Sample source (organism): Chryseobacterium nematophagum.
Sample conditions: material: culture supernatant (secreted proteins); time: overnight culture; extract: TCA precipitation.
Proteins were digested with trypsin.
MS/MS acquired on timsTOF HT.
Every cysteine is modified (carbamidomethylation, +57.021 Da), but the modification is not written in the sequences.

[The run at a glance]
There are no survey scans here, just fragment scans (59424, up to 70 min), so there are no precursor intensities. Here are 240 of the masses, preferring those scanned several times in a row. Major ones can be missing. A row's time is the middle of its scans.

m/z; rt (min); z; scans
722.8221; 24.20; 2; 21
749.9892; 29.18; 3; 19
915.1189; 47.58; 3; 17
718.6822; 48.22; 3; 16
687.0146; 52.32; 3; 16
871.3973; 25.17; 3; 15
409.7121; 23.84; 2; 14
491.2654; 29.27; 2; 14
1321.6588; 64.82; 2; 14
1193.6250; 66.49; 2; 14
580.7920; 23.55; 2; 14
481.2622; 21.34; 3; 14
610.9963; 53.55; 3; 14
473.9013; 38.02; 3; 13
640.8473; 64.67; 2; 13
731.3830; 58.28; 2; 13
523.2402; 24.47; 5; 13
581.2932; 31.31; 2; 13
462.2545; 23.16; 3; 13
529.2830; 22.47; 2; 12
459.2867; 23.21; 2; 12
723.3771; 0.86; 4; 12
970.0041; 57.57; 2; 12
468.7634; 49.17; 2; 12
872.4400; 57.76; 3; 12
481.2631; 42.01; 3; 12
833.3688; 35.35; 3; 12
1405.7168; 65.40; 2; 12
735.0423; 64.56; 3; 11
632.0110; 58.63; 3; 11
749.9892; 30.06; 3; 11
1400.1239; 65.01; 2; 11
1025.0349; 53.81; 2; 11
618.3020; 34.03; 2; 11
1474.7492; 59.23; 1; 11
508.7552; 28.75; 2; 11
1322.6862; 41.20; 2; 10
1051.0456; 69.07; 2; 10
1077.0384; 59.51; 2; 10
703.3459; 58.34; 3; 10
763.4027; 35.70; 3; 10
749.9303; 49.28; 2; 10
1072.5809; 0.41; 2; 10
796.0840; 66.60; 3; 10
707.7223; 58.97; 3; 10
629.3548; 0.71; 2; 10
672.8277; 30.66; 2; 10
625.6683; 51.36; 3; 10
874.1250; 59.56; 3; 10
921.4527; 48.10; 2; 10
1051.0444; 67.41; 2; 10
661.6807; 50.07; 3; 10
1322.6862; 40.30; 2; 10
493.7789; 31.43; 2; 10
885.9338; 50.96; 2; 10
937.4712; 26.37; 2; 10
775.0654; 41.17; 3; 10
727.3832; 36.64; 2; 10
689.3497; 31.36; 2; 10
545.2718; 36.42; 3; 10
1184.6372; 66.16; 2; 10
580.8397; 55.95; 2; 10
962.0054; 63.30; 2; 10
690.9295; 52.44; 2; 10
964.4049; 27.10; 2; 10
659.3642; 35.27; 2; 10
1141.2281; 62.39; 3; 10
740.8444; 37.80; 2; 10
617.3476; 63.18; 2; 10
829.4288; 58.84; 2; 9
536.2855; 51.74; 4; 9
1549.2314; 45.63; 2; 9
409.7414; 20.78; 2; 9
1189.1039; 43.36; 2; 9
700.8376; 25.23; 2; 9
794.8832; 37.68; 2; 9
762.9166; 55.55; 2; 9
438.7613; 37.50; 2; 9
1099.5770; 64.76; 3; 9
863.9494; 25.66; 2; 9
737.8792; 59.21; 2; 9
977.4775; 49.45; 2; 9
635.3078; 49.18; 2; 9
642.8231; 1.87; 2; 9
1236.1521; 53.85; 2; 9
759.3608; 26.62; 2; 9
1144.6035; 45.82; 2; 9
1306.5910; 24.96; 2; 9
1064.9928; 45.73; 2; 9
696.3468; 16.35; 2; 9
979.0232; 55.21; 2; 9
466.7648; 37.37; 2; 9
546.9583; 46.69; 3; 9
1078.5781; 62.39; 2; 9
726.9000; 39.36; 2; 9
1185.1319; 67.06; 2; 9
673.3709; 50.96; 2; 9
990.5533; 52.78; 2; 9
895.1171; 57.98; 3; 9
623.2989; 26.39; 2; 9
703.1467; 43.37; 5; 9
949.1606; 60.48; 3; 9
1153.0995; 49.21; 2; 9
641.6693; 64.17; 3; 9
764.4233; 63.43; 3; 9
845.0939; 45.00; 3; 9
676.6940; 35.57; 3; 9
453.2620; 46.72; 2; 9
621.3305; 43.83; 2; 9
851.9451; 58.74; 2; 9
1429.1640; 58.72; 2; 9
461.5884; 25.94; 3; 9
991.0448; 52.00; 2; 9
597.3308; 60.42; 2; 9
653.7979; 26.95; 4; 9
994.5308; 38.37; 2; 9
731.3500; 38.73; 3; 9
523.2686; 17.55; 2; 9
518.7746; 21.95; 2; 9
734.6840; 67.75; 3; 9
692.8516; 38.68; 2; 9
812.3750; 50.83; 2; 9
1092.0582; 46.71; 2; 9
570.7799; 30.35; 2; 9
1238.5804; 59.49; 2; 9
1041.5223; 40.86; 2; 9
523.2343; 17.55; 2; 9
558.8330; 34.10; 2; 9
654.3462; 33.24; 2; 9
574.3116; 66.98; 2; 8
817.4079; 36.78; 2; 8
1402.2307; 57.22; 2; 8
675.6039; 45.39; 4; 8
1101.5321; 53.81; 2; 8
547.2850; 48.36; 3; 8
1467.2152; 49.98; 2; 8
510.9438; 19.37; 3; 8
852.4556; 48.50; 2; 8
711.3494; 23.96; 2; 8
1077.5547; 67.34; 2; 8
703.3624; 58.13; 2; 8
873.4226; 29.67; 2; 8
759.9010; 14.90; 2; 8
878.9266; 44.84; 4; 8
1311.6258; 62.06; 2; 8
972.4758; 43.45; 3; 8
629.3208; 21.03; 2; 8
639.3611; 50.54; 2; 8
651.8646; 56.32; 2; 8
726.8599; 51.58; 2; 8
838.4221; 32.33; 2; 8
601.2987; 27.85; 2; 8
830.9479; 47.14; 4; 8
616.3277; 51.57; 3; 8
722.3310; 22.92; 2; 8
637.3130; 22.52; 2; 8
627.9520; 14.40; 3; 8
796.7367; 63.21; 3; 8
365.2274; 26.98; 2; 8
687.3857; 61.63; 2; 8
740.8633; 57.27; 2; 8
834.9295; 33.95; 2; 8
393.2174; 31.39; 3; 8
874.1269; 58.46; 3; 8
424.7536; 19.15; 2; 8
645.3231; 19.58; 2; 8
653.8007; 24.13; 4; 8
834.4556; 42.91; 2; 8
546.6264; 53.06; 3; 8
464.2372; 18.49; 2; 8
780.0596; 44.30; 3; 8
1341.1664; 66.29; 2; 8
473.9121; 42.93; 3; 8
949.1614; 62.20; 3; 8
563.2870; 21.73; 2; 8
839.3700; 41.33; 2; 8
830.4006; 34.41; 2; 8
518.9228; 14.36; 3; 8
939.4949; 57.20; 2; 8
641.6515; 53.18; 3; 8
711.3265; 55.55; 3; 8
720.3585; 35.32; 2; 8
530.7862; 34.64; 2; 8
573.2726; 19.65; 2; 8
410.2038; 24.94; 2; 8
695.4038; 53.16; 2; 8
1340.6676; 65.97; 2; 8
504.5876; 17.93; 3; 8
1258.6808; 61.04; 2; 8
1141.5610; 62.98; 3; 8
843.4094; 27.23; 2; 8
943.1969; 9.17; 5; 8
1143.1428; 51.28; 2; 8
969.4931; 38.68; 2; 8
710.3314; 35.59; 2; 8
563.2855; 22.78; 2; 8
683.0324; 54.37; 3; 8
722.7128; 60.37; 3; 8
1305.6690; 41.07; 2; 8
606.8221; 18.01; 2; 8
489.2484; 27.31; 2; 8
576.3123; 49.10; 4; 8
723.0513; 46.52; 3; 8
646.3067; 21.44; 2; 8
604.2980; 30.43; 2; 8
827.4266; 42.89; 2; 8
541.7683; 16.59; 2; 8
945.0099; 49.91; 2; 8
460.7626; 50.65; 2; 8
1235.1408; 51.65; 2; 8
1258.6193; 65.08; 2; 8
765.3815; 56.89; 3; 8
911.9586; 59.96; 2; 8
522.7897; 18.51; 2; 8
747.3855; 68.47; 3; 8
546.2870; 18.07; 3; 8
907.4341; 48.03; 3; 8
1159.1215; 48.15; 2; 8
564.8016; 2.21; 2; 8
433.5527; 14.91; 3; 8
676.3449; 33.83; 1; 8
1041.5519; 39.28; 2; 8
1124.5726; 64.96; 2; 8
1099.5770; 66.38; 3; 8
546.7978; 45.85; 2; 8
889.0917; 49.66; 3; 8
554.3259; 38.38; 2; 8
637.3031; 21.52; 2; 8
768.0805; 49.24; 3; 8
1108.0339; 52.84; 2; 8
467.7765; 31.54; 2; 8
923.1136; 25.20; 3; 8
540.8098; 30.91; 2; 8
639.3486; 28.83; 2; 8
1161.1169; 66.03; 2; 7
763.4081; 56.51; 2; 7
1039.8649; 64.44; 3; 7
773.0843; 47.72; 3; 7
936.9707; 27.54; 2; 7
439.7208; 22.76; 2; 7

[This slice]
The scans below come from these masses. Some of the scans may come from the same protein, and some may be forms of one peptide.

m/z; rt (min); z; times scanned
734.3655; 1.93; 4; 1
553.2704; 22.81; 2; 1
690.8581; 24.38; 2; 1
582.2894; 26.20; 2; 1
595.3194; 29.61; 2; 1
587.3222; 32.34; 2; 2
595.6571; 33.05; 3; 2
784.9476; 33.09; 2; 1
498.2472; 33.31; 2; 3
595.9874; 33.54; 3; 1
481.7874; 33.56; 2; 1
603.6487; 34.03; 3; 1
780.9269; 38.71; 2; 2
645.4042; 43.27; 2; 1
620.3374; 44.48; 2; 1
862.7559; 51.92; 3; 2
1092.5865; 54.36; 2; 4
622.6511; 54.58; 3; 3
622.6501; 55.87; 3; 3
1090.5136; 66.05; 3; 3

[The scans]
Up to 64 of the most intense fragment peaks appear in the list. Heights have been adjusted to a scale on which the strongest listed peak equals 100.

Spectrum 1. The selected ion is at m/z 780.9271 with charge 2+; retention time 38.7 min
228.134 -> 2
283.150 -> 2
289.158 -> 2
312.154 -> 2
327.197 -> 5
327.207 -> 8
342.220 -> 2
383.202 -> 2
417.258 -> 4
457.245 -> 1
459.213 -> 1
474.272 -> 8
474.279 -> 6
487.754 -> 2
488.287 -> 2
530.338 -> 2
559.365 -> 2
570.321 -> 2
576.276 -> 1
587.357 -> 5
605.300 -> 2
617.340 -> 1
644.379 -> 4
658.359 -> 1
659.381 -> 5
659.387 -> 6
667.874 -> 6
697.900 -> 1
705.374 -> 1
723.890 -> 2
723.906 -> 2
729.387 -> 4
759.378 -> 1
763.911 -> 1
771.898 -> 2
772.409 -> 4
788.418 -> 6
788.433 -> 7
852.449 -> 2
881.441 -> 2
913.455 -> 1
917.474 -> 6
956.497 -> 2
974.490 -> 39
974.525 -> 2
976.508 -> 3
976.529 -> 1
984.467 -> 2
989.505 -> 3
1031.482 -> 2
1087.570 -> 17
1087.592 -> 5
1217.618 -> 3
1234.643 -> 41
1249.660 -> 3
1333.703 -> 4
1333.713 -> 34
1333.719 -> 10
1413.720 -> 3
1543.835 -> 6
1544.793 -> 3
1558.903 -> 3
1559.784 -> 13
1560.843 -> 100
Top hit: NIVFLGEEEIKNR
Assignment confidence: near certain
From: Histidine--tRNA ligase (hisS, A0A3M7L827)
Peak identities: prec at 1560.843, y10 at 1234.643, y8 at 974.490, y11 at 1333.713, y9 at 1087.570, b3 at 327.207, b4 at 474.272, y6 at 788.433, y7 at 917.474, y5 at 659.381, b5 at 587.357, y3 at 417.258, prec-17^2 at 772.409, b6 at 644.379, y10-17 at 1217.618, y4 at 530.338, y8^2 at 487.754, a5 at 559.365, b5-17 at 570.321, y12^2 at 723.906, b2 at 228.134, y8-18 at 956.497, y2 at 289.158, y11-18^2 at 658.359, b4-17 at 457.245

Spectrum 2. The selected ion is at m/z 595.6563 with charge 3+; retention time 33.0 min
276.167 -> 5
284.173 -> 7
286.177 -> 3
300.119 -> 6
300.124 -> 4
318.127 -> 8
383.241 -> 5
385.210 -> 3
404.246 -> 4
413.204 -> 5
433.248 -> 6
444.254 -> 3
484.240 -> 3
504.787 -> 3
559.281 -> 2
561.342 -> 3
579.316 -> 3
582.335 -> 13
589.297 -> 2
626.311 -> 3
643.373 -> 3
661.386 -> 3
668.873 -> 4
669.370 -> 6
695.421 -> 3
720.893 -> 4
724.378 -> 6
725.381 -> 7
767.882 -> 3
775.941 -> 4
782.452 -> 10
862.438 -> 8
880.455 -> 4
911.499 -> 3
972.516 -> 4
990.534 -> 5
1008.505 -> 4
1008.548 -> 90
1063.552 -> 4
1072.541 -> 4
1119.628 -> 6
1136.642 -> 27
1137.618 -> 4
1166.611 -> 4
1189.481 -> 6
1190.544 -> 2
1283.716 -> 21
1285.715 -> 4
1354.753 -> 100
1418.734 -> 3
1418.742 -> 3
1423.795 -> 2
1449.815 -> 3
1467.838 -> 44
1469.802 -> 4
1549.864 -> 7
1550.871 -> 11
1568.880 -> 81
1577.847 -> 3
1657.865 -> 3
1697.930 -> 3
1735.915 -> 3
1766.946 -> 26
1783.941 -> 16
Top hit: SETIAFKPESLAQVHK
Assignment confidence: near certain
From: NAD(P)H-dependent oxidoreductase subunit E (D1631_05235, A0A3M7TDM6)
Peak identities: y12 at 1354.753, y9 at 1008.548, y14 at 1568.880, y13 at 1467.838, y10 at 1136.642, y11 at 1283.716, y5 at 582.335, y14-18 at 1550.871, y7 at 782.452, b3 at 318.127, y2 at 284.173, y12-17^2 at 669.370, int. TIAF at 433.248, y10-17 at 1119.628, b3-18 at 300.119, b4-18 at 413.204, y9-18 at 990.534, y3 at 383.241, b10-18 at 1072.541, y12-18^2 at 668.873, y14-18^2 at 775.941, b5-18 at 484.240, y15 at 1697.930, y6 at 695.421, y8 at 911.499, y13-18 at 1449.815, int. TIA at 286.177

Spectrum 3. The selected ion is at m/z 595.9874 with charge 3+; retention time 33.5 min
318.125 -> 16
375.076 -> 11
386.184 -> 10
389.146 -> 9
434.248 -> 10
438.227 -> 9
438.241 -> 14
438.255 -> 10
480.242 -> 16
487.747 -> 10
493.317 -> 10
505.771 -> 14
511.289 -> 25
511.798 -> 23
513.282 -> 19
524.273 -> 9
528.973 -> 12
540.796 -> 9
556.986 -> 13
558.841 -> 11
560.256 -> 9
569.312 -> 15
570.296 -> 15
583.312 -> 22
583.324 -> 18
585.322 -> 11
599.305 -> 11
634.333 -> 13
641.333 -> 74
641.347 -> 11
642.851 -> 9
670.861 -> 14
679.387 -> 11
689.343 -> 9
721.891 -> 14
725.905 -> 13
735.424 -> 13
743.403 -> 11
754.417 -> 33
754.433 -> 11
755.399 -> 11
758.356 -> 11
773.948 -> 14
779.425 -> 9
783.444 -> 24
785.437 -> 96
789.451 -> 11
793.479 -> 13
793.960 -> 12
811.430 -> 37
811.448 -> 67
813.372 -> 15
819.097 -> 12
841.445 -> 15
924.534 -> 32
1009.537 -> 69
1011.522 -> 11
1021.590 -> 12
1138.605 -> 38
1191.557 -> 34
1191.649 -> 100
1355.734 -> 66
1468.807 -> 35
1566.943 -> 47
Against scan 2, this peptide measures about 0.99 Da heavier. The peaks in common include that scan's b3. Shifted by that mass: that scan's y5 to 583.324, y7 to 783.444, y9 to 1009.537, y12 to 1355.734, y13 to 1468.807.
Top hit: SETIAFKPESLAQ(+0.98)VHK
Assignment confidence: very likely
From: NAD(P)H-dependent oxidoreductase subunit E (D1631_05235, A0A3M7TDM6)
Peak identities: y14^2 at 785.437, y9 at 1009.537, y12 at 1355.734, b15-18^2 at 811.430, y13 at 1468.807, y7 at 783.444, y5 at 583.324, b3 at 318.125, y15-17^2 at 841.445, y10^2 at 569.312, y11-17^2 at 634.333, y13-18^2 at 725.905, y6-17 at 679.387, y11^2 at 642.851

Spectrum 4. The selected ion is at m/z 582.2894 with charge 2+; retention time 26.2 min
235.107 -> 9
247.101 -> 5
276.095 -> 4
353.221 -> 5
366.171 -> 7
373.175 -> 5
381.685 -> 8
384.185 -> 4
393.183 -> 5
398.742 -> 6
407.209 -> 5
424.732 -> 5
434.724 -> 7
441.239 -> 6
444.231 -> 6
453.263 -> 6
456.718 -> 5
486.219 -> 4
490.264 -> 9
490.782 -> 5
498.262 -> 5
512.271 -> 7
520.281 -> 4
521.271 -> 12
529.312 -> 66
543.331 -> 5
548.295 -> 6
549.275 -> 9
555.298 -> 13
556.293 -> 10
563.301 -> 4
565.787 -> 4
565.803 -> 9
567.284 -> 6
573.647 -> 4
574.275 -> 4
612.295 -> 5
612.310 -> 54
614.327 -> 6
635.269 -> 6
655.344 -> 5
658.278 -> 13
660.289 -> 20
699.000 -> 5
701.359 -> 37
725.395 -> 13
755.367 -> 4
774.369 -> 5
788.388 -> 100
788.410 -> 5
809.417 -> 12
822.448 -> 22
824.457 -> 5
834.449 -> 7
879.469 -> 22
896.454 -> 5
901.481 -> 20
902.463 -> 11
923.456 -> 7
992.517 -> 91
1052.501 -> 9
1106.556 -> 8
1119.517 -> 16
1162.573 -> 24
Top hit: DFLSGDPERK
Assignment confidence: very likely
From: 2-oxoglutarate-dependent ethylene/succinate-forming enzyme (D1632_01545, A0A3M7LGM6)
Peak identities: y7 at 788.388, y4 at 529.312, y6 at 701.359, y8 at 901.481, a2 at 235.107, b6 at 635.269, int. LSGD at 373.175

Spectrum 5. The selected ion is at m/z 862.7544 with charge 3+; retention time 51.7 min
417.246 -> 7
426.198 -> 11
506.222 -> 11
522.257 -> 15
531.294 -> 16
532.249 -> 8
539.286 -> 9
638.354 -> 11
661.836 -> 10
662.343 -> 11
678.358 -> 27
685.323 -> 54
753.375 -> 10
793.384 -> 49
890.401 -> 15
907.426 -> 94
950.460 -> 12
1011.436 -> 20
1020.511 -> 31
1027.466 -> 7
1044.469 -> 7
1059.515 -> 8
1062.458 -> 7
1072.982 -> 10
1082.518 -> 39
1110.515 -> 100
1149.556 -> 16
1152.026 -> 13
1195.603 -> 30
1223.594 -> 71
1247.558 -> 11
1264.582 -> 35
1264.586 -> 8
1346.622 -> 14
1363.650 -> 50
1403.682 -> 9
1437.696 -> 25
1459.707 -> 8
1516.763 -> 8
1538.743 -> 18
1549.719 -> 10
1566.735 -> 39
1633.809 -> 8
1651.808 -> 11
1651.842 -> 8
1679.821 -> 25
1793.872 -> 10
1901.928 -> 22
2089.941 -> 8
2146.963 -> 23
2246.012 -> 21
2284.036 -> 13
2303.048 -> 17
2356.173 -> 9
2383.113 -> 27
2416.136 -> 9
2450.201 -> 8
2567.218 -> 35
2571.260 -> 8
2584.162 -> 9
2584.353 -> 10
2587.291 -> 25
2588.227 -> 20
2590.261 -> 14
Top hit: YKTEYPDNVIVDELNDFNNVGK
Assignment confidence: near certain
From: 2-oxoglutarate-dependent ethylene/succinate-forming enzyme (D1632_01545, A0A3M7LGM6)
Peak identities: b9 at 1110.515, y8 at 907.426, b10 at 1223.594, b5 at 685.323, y12 at 1363.650, y7 at 793.384, b13 at 1566.735, a9 at 1082.518, y11 at 1264.582, y9 at 1020.511, a10 at 1195.603, y6 at 678.358, b20 at 2383.113, b14 at 1679.821, b12 at 1437.696, y17 at 1901.928, b8 at 1011.436, a13 at 1538.743, y5 at 531.294, y10 at 1149.556, y8-17 at 890.401, b4 at 522.257, y12-17 at 1346.622, b19 at 2284.036, int. PDNVIV at 638.354, b8^2 at 506.222, y11-17 at 1247.558, int. PDNV at 426.198, b11^2+i at 662.343, b11^2 at 661.836, b15 at 1793.872, b13-17 at 1549.719, int. PDNVI at 539.286, y13-17 at 1459.707, y4 at 417.246

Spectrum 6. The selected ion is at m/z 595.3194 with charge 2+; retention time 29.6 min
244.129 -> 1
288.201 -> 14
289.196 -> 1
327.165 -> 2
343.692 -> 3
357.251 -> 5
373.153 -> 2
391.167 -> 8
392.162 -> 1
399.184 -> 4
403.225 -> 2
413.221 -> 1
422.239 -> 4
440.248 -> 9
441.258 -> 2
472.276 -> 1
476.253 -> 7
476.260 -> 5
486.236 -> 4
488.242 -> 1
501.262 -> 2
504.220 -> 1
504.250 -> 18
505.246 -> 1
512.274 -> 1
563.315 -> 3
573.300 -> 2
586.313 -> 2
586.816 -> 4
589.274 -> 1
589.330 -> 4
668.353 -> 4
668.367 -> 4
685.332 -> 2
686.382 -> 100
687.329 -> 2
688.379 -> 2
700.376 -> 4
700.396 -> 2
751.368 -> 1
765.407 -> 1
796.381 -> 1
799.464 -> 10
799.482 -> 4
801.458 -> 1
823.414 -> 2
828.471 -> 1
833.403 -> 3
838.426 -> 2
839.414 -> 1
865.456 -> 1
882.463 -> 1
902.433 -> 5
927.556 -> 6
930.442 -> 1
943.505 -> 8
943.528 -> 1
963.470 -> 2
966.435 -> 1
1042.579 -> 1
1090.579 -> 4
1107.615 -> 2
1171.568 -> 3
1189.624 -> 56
Top hit: M(+15.99)DKIPSVDLR
Assignment confidence: near certain
From: 2-oxoglutarate-dependent ethylene/succinate-forming enzyme (D1632_01545, A0A3M7LGM6)
Peak identities: y6 at 686.382, prec at 1189.624, b4 at 504.250, y2 at 288.201, y7 at 799.464, b4-64 at 440.248, b3 at 391.167, a4 at 476.253, y8 at 927.556, b8 at 902.433, y5 at 589.330, int. PSVD at 399.184, b4-18 at 486.236, y6-18 at 668.367, prec-64^2 at 563.315, y6^2 at 343.692, b8-64 at 838.426, y3 at 403.225, b3-64 at 327.165, b3-18 at 373.153, prec-18^2 at 586.313, int. DK at 244.129, y9 at 1042.579, int. PSVDL at 512.274

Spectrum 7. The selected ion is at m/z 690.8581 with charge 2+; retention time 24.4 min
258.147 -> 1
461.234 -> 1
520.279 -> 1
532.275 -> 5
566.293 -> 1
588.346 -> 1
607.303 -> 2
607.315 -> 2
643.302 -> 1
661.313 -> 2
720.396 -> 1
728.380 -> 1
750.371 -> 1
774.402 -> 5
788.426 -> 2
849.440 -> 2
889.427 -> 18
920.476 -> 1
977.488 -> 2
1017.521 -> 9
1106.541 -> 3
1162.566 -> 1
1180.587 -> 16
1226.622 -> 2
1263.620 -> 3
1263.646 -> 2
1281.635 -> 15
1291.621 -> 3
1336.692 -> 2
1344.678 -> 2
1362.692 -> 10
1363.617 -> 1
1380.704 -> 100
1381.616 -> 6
Top hit: VTYKDLEAGEQK
Assignment confidence: near certain
From: Histidine--tRNA ligase (hisS, A0A3M7L827)
Peak identities: prec at 1380.704, y8 at 889.427, y10 at 1180.587, y11 at 1281.635, y9 at 1017.521, y7 at 774.402, y5 at 532.275, b10 at 1106.541, y11-18 at 1263.620, b7 at 849.440, y6 at 661.313, b9 at 977.488, b5 at 607.303, y10-18 at 1162.566, b8 at 920.476, b6 at 720.396, int. YKDL at 520.279, y4 at 461.234, y2-17 at 258.147, y6-18 at 643.302

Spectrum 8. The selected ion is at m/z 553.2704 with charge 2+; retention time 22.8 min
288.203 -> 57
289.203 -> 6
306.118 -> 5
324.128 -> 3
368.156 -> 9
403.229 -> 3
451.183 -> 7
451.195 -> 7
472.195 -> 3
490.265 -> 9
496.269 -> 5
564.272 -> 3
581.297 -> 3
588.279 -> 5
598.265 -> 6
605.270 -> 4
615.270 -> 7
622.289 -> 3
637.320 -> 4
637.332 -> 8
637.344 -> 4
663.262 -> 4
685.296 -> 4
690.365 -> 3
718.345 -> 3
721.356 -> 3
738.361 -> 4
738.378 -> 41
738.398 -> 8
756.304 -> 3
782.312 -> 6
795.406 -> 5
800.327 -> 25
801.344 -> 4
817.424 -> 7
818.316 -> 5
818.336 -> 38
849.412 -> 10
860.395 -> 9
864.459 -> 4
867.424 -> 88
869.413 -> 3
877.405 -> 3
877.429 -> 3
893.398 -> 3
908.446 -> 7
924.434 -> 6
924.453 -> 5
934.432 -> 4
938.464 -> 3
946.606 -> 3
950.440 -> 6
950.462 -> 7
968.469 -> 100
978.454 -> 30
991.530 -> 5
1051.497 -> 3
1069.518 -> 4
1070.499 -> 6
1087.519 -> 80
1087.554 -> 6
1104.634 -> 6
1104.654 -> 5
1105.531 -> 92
Top hit: HTETFSDIR
Assignment confidence: near certain
From: Peptide deformylase (def, A0A3M7LC50)
Peak identities: y8 at 968.469, prec at 1105.531, y7 at 867.424, y2 at 288.203, y6 at 738.378, b7 at 818.336, b7-18 at 800.327, y7-18 at 849.412, b3 at 368.156, y4 at 490.265, y5 at 637.332, b4-18 at 451.195, int. TFSD at 451.183, y8-18 at 950.462, b5-18 at 598.265, b6-18 at 685.296, y6-17 at 721.356, y3 at 403.229

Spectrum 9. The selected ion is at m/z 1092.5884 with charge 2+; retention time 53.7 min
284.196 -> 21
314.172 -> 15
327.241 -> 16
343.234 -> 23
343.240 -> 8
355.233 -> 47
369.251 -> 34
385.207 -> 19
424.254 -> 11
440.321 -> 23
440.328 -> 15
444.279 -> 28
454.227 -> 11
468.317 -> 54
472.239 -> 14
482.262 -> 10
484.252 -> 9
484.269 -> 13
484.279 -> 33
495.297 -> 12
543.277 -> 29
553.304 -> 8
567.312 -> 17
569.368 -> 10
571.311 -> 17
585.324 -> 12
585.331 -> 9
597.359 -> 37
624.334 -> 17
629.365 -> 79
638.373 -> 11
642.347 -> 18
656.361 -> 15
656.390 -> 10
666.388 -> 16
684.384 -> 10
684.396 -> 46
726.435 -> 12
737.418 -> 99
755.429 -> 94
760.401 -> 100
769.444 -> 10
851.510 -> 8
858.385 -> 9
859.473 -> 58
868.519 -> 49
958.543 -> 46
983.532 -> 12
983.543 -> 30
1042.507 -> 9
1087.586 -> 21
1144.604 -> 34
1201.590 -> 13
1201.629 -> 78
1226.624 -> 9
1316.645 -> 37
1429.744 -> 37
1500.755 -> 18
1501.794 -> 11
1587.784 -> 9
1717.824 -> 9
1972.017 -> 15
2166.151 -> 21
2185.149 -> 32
Top hit: LVAAIESALDGGEVVMGQTPVK
Assignment confidence: near certain
From: Uncharacterized protein (D1632_15580, A0A3M7LAC8)
Peak identities: y7 at 760.401, b8-18 at 737.418, b8 at 755.429, y6 at 629.365, y12 at 1201.629, y8 at 859.473, b5 at 468.317, b9 at 868.519, b4 at 355.233, y9 at 958.543, b7 at 684.396, b6 at 597.359, y14 at 1429.744, y13 at 1316.645, y11 at 1144.604, b10 at 983.543, y4 at 444.279, y3 at 343.234, a5 at 440.321, y10 at 1087.586, b3 at 284.196, int. AAIE at 385.207, y15 at 1500.755, b7-18 at 666.388, a4 at 327.241, y20 at 1972.017, int. AIE at 314.172, a6 at 569.368, b13 at 1226.624, y16 at 1587.784

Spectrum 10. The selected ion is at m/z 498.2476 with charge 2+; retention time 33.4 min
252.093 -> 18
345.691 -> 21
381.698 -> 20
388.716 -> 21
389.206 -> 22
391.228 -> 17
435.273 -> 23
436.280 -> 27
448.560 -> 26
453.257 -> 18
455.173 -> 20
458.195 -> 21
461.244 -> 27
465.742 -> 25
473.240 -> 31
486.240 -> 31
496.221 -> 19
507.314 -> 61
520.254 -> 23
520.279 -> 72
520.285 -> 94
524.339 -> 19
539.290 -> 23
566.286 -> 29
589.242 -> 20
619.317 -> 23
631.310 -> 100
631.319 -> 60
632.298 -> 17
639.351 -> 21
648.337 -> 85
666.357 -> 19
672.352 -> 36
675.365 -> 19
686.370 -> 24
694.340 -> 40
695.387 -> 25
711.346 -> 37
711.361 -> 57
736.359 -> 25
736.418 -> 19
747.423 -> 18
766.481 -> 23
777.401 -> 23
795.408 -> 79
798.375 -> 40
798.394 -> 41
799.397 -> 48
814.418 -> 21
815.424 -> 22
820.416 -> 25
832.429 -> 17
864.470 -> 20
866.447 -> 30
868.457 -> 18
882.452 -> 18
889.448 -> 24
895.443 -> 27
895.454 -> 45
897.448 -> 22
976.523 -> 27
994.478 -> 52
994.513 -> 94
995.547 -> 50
Top hit: EAFQMLEK
Assignment confidence: near certain
From: 2-oxoglutarate-dependent ethylene/succinate-forming enzyme (D1632_01545, A0A3M7LGM6)
Peak identities: y5-17 at 631.310, y5 at 648.337, y6 at 795.408, y4 at 520.279, y7 at 866.447, y6-18 at 777.401, y6-18^2 at 389.206, b4-18 at 458.195, b5-18 at 589.242

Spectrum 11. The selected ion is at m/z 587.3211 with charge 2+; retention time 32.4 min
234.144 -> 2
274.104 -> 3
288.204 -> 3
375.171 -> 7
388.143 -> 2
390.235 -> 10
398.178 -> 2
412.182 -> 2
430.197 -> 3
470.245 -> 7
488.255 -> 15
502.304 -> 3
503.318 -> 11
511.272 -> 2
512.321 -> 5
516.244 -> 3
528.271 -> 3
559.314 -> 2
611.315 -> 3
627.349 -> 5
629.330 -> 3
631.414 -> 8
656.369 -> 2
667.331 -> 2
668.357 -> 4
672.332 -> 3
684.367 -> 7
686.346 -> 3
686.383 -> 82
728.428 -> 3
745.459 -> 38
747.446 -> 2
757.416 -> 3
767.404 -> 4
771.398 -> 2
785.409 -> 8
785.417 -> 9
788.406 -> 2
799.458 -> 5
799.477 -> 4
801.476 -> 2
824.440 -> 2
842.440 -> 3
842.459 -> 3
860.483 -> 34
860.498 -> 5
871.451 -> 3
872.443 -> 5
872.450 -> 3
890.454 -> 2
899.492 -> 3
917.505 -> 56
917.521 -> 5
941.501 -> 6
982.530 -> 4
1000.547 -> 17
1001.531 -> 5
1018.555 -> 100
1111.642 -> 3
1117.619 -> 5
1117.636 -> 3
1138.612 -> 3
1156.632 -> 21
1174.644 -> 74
Against scan 6, this peptide measures about 16.00 Da lighter. Recurring here: scan 6's y2, y6 and y7. Shifted by that mass: that scan's b3 to 375.171, b4 to 488.255.
Top hit: MDKIPSVDLR
Assignment confidence: near certain
From: 2-oxoglutarate-dependent ethylene/succinate-forming enzyme (D1632_01545, A0A3M7LGM6)
Peak identities: y6 at 686.383, b4 at 488.255, b3 at 375.171, b4-18 at 470.245, y7 at 799.458, y2 at 288.204, y4 at 502.304, b6 at 672.332, b7 at 771.398

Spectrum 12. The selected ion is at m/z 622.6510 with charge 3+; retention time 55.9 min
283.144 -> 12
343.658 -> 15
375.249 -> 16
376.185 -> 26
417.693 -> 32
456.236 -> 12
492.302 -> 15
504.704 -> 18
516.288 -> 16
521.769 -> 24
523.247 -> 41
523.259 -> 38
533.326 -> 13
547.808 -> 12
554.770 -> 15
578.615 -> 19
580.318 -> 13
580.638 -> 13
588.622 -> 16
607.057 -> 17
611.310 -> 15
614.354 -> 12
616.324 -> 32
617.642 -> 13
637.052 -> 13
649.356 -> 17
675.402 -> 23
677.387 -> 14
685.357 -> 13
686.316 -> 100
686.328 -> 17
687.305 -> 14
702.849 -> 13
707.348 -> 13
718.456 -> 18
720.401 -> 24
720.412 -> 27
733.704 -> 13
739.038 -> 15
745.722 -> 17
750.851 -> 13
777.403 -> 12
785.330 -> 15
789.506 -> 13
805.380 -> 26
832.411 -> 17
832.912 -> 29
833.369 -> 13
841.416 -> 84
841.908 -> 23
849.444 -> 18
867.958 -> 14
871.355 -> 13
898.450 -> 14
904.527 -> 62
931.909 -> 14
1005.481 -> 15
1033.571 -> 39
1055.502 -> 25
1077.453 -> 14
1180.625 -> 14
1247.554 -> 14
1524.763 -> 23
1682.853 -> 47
Top hit: ALALHLGLDEFYFDNK
Assignment confidence: near certain
From: 2-oxoglutarate-dependent ethylene/succinate-forming enzyme (D1632_01545, A0A3M7LGM6)
Peak identities: y5 at 686.316, y14^2 at 841.416, b9 at 904.527, y4 at 523.247, b10 at 1033.571, y14-17^2 at 832.912, y3 at 376.185, y14-18^2 at 832.411, y5^2 at 343.658, y8 at 1077.453, y10 at 1247.554, b11 at 1180.625, b8 at 789.506, y6 at 833.369

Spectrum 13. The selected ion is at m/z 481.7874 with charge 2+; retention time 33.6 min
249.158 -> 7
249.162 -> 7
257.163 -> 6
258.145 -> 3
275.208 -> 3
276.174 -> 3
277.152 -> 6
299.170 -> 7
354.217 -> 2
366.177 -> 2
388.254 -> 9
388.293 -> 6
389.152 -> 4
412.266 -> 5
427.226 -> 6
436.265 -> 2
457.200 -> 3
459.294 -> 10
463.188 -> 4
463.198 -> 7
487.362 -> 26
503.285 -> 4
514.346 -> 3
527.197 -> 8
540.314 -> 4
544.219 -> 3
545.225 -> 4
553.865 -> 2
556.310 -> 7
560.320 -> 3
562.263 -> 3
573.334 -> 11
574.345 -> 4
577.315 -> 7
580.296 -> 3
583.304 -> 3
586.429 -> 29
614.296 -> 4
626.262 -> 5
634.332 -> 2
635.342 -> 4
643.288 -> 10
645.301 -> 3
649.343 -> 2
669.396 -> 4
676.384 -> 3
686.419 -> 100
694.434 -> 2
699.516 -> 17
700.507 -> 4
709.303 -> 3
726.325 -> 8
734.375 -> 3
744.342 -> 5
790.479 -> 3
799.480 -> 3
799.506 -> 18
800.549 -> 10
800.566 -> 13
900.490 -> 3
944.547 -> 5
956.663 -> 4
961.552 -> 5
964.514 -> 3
Top hit: YIINALQK
Assignment confidence: near certain
From: Histidine--tRNA ligase (hisS, A0A3M7L827)
Peak identities: y6 at 686.419, y7 at 799.506, y5 at 573.334, y4 at 459.294, y3 at 388.254, a2 at 249.158, y5-17 at 556.310, int. INA at 299.170, b2 at 277.152, int. NALQ at 427.226, y2-18 at 257.163, y6-17 at 669.396, y2-17 at 258.145

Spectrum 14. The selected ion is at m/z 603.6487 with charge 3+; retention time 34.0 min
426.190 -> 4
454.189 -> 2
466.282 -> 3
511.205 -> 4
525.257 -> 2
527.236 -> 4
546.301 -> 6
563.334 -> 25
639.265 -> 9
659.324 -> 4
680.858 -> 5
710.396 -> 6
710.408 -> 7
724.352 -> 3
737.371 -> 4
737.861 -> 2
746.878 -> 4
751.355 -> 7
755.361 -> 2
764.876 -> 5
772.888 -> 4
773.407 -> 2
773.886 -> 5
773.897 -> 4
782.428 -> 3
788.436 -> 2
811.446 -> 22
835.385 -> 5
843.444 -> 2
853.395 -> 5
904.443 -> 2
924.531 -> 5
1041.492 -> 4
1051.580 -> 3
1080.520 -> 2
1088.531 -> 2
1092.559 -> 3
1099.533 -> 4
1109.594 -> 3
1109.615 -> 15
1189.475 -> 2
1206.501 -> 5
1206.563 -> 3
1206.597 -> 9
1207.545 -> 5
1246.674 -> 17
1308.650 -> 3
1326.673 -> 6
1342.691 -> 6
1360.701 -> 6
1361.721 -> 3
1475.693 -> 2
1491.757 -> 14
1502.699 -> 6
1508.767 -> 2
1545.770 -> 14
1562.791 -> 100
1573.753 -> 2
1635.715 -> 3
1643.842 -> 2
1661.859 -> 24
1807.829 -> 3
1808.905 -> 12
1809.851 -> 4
Top hit: FVAMNHGQLTFPYKR
Assignment confidence: near certain
From: Histidine--tRNA ligase (hisS, A0A3M7L827)
Peak identities: y13 at 1562.791, y4 at 563.334, y14 at 1661.859, y6 at 811.446, y10 at 1246.674, y9 at 1109.615, y12 at 1491.757, y13-17 at 1545.770, y11-18 at 1342.691, y5 at 710.396, y11 at 1360.701, y4-17 at 546.301, y7 at 924.531, y11^2 at 680.858, b10 at 1099.533, y12-18^2 at 737.371, y13-18^2 at 772.888, y3 at 466.282, y14-18 at 1643.842, int. AMNH at 454.189, y12-17^2 at 737.861

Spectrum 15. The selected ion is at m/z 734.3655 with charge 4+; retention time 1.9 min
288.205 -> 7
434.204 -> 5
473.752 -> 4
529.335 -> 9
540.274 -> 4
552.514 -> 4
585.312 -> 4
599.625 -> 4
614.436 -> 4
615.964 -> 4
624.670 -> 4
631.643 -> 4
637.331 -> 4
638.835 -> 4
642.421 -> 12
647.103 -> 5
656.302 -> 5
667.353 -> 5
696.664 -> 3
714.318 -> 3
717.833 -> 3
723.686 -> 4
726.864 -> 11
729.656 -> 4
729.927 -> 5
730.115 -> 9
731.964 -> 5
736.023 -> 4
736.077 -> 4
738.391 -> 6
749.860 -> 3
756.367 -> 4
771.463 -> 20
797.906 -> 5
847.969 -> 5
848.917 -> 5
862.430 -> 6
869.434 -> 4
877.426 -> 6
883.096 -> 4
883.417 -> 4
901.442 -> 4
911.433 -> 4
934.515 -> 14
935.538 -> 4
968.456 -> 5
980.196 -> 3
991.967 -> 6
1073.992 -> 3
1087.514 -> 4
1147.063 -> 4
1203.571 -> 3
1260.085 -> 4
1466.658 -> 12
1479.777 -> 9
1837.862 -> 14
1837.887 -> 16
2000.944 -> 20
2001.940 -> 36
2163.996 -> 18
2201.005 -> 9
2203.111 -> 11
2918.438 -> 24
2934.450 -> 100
Compared with scan 8, the neutral mass is about 1828.91 Da heavier. Shared peaks include that scan's y2, y5, y6 and y8.
Top hit: KSTIVIEYYDENFVKHTETFSDIR
Assignment confidence: very likely
From: Peptide deformylase (def, A0A3M7LC50)
Peak identities: prec at 2934.450, y16+i at 2001.940, y16 at 2000.944, b7 at 771.463, y17 at 2163.996, y15 at 1837.862, b8 at 934.515, b6 at 642.421, y12 at 1479.777, prec-17^4 at 730.115, b5 at 529.335, y2 at 288.205, y16-18^2 at 991.967, y6 at 738.391, y8 at 968.456, y9-18 at 1087.514, b22^3 at 883.096, y5 at 637.331, y17-17^2 at 1073.992, y19^2 at 1203.571

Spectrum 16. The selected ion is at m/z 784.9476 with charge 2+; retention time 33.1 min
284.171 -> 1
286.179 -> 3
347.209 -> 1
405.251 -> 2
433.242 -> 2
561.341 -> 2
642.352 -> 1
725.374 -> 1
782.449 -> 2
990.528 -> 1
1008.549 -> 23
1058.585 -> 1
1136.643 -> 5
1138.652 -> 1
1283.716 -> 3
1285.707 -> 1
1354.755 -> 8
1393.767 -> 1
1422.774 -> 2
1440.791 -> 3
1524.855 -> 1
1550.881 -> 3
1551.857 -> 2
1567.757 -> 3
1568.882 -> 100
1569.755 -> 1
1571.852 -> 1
Against scan 2, this peptide measures about 216.07 Da lighter. Shared peaks include that scan's y2, y7, y9, y10, y11 and y12.
Top hit: TIAFKPESLAQVHK
Assignment confidence: near certain
From: NAD(P)H-dependent oxidoreductase subunit E (D1631_05235, A0A3M7TDM6)
Peak identities: prec at 1568.882, y9 at 1008.549, y12 at 1354.755, y10 at 1136.643, y11 at 1283.716, b3 at 286.179, b13 at 1422.774, b5 at 561.341, b4 at 433.242, a4 at 405.251, y7 at 782.449, int. AFK at 347.209, b12 at 1285.707, y9-18 at 990.528, y2 at 284.171, y11^2 at 642.352, b10 at 1058.585

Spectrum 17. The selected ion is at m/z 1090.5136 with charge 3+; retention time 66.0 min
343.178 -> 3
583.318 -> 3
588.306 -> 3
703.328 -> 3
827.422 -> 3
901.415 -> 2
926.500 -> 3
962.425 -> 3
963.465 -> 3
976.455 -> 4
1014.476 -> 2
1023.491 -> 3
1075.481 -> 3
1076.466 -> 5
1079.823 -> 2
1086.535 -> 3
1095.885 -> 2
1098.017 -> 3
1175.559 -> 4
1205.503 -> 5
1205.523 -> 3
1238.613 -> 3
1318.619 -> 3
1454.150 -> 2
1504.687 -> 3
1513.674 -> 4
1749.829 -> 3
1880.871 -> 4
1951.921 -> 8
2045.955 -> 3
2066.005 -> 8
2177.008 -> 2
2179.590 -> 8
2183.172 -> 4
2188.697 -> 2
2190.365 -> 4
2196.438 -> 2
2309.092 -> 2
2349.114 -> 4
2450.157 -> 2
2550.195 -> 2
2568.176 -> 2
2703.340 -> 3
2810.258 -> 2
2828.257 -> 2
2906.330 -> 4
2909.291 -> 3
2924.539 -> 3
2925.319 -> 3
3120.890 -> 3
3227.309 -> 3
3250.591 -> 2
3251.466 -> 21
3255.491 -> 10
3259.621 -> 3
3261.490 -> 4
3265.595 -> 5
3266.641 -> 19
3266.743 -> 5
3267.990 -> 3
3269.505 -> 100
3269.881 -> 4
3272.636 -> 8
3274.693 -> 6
Top hit: YSIPFFMHPVSEMSLNALENCVDENTPK
Assignment confidence: very likely
From: 2-oxoglutarate-dependent ethylene/succinate-forming enzyme (D1632_01545, A0A3M7LGM6)
Peak identities: prec at 3269.505, b17 at 1951.921, y9 at 1076.466, y10 at 1205.503, b17^2 at 976.455, y25 at 2906.330, b26^2 at 1513.674, b16 at 1880.871, b8 at 1023.491, y8 at 962.425, y6 at 703.328, y5 at 588.306, b26-18^2 at 1504.687, b25 at 2925.319, y11 at 1318.619, y19^2 at 1075.481, b22-17 at 2550.195, b25-18^2 at 1454.150, b19-17 at 2177.008

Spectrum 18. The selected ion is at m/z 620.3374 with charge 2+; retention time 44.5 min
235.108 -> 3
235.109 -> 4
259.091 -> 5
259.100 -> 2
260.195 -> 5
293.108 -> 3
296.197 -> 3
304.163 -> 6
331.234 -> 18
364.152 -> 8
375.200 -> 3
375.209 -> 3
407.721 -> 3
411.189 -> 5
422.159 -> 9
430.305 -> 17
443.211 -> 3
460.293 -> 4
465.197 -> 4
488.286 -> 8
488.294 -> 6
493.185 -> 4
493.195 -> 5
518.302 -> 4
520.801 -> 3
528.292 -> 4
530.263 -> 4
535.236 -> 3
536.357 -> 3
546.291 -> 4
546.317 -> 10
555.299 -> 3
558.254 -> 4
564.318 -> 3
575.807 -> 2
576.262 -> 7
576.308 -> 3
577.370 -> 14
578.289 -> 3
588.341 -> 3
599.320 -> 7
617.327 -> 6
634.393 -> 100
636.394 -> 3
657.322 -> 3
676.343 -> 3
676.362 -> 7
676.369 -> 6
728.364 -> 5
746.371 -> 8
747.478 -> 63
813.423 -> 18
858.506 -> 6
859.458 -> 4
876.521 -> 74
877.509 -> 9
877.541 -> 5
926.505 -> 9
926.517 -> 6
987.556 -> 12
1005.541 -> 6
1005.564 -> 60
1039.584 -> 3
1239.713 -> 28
Top hit: AYEEIGFVALK
Assignment confidence: near certain
From: 2-oxoglutarate-dependent ethylene/succinate-forming enzyme (D1632_01545, A0A3M7LGM6)
Peak identities: y6 at 634.393, y8 at 876.521, y7 at 747.478, y9 at 1005.564, y3 at 331.234, y4 at 430.305, y5 at 577.370, y9-18 at 987.556, int. YEE at 422.159, b3 at 364.152, y8-18 at 858.506, b4 at 493.195, y2 at 260.195, int. EE at 259.091, a4 at 465.197, b2 at 235.108, y10-17^2 at 576.308, int. GFVA at 375.200, y10-18^2 at 575.807

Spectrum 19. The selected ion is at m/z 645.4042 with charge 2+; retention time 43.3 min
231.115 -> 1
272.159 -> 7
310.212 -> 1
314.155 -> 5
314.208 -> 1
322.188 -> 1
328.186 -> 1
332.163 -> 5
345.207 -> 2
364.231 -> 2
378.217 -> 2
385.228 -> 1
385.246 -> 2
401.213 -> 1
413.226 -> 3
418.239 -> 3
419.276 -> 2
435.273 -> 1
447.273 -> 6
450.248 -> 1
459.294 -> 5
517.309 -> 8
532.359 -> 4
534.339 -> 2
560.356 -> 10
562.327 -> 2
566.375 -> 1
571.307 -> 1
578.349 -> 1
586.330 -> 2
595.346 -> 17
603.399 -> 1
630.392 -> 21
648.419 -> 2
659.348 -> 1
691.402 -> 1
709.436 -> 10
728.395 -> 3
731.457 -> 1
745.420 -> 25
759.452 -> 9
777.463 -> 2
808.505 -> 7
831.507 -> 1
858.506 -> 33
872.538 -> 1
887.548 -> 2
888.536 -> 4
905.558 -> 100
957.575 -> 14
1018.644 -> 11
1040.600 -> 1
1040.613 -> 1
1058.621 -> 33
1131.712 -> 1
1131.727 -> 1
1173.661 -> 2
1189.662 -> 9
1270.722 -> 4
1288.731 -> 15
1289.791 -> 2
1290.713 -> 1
Top hit: SALLPVLHLAQK
Assignment confidence: near certain
From: NAD(P)H-dependent oxidoreductase subunit E (D1631_05235, A0A3M7TDM6)
Peak identities: y8 at 905.558, y9 at 1018.644, y6 at 709.436, int. PVLHL at 560.356, b3 at 272.159, y7 at 808.505, int. PVLH at 447.273, y4 at 459.294, y8-17 at 888.536, b4 at 385.246, prec at 1289.791, int. HLA at 322.188, b8 at 831.507, int. LPV at 310.212, y10 at 1131.727, int. HLAQ at 450.248, int. LHLA at 435.273
Probably co-isolated: VMTVLDIVKDR/2 at m/z 644.87, with b2 at 231.115, b3 at 332.163, y3 at 418.239, y4 at 517.309, y5 at 630.392, b6 at 659.348, y6 at 745.420, y7 at 858.506, y8 at 957.575, y9 at 1058.621, y10 at 1189.662

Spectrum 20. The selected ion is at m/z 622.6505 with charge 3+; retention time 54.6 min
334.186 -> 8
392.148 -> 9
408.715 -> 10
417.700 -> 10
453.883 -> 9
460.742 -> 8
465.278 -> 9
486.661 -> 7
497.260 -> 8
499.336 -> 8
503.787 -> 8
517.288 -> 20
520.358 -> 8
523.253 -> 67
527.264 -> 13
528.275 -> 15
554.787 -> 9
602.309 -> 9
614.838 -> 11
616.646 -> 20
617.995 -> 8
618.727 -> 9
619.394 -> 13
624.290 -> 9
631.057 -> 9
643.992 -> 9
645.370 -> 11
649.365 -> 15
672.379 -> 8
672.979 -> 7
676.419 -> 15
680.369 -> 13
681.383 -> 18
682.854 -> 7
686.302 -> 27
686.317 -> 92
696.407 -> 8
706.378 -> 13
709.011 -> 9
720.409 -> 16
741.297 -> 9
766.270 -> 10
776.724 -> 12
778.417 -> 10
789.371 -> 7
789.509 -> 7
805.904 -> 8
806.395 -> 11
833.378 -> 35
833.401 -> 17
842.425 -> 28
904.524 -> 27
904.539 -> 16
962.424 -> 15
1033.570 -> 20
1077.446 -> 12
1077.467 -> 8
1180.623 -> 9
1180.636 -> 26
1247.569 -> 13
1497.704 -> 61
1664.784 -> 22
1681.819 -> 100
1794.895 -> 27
Same precursor as scan 12. Recurring here: scan 12's b9, b10, b11, y4, y5, y6, y8 and y10.
Top hit: ALALHLGLDEFYFDNK
Assignment confidence: near certain
From: 2-oxoglutarate-dependent ethylene/succinate-forming enzyme (D1632_01545, A0A3M7LGM6)
Peak identities: y14 at 1681.819, y5 at 686.317, y4 at 523.253, y12 at 1497.704, y6 at 833.378, y15 at 1794.895, b9 at 904.524, b11 at 1180.636, y14-17 at 1664.784, b10^2 at 517.288, prec-18^3 at 616.646, b10 at 1033.570, b7 at 676.419, y7 at 962.424, b6 at 619.394, y10 at 1247.569, y8 at 1077.446, y10^2 at 624.290, int. DEF at 392.148, y13^2 at 805.904, b8 at 789.509

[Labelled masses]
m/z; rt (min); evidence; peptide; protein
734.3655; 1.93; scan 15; KSTIVIEYYDENFVKHTETFSDIR; def
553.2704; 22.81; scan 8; HTETFSDIR; def
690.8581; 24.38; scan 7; VTYKDLEAGEQK; hisS
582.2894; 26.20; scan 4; DFLSGDPERK; 2-oxoglutarate-dependent ethylene/succinate-forming enzyme (A0A3M7LGM6)
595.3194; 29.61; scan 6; M(+15.99)DKIPSVDLR; 2-oxoglutarate-dependent ethylene/succinate-forming enzyme (A0A3M7LGM6)
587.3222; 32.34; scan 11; MDKIPSVDLR; 2-oxoglutarate-dependent ethylene/succinate-forming enzyme (A0A3M7LGM6)
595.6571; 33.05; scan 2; SETIAFKPESLAQVHK; NAD(P)H-dependent oxidoreductase subunit E (A0A3M7TDM6)
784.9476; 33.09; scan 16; TIAFKPESLAQVHK; NAD(P)H-dependent oxidoreductase subunit E (A0A3M7TDM6)
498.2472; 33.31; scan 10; EAFQMLEK; 2-oxoglutarate-dependent ethylene/succinate-forming enzyme (A0A3M7LGM6)
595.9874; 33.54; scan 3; SETIAFKPESLAQ(+0.98)VHK; NAD(P)H-dependent oxidoreductase subunit E (A0A3M7TDM6)
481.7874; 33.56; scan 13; YIINALQK; hisS
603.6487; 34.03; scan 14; FVAMNHGQLTFPYKR; hisS
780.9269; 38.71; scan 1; NIVFLGEEEIKNR; hisS
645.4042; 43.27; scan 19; SALLPVLHLAQK; NAD(P)H-dependent oxidoreductase subunit E (A0A3M7TDM6)
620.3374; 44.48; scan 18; AYEEIGFVALK; 2-oxoglutarate-dependent ethylene/succinate-forming enzyme (A0A3M7LGM6)
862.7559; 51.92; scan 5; YKTEYPDNVIVDELNDFNNVGK; 2-oxoglutarate-dependent ethylene/succinate-forming enzyme (A0A3M7LGM6)
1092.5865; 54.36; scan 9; LVAAIESALDGGEVVMGQTPVK; Uncharacterized protein (A0A3M7LAC8)
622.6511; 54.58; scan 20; ALALHLGLDEFYFDNK; 2-oxoglutarate-dependent ethylene/succinate-forming enzyme (A0A3M7LGM6)
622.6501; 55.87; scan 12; ALALHLGLDEFYFDNK; 2-oxoglutarate-dependent ethylene/succinate-forming enzyme (A0A3M7LGM6)
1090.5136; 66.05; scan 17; YSIPFFMHPVSEMSLNALENCVDENTPK; 2-oxoglutarate-dependent ethylene/succinate-forming enzyme (A0A3M7LGM6)

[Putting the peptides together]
- Scans 1, 7, 13 and 14: 4 peptides of Histidine--tRNA ligase (hisS, A0A3M7L827). These scans cover residues 22-29, 108-122, 416-428 and 430-441 of its 450 residues.
- Scans 2, 3, 16 and 19: 3 peptides of NAD(P)H-dependent oxidoreductase subunit E (D1631_05235, A0A3M7TDM6). These scans cover residues 2-17 and 29-40 of its 169 residues.
- Scans 4, 5, 6, 10, 11, 12, 17, 18 and 20: 7 peptides of 2-oxoglutarate-dependent ethylene/succinate-forming enzyme (D1632_01545, A0A3M7LGM6). These scans cover residues 1-20, 30-40, 113-142, 150-165 and 266-293 of its 316 residues.
- Scans 8 and 15: 2 peptides of Peptide deformylase (def, A0A3M7LC50). These scans cover residues 117-140 of its 190 residues.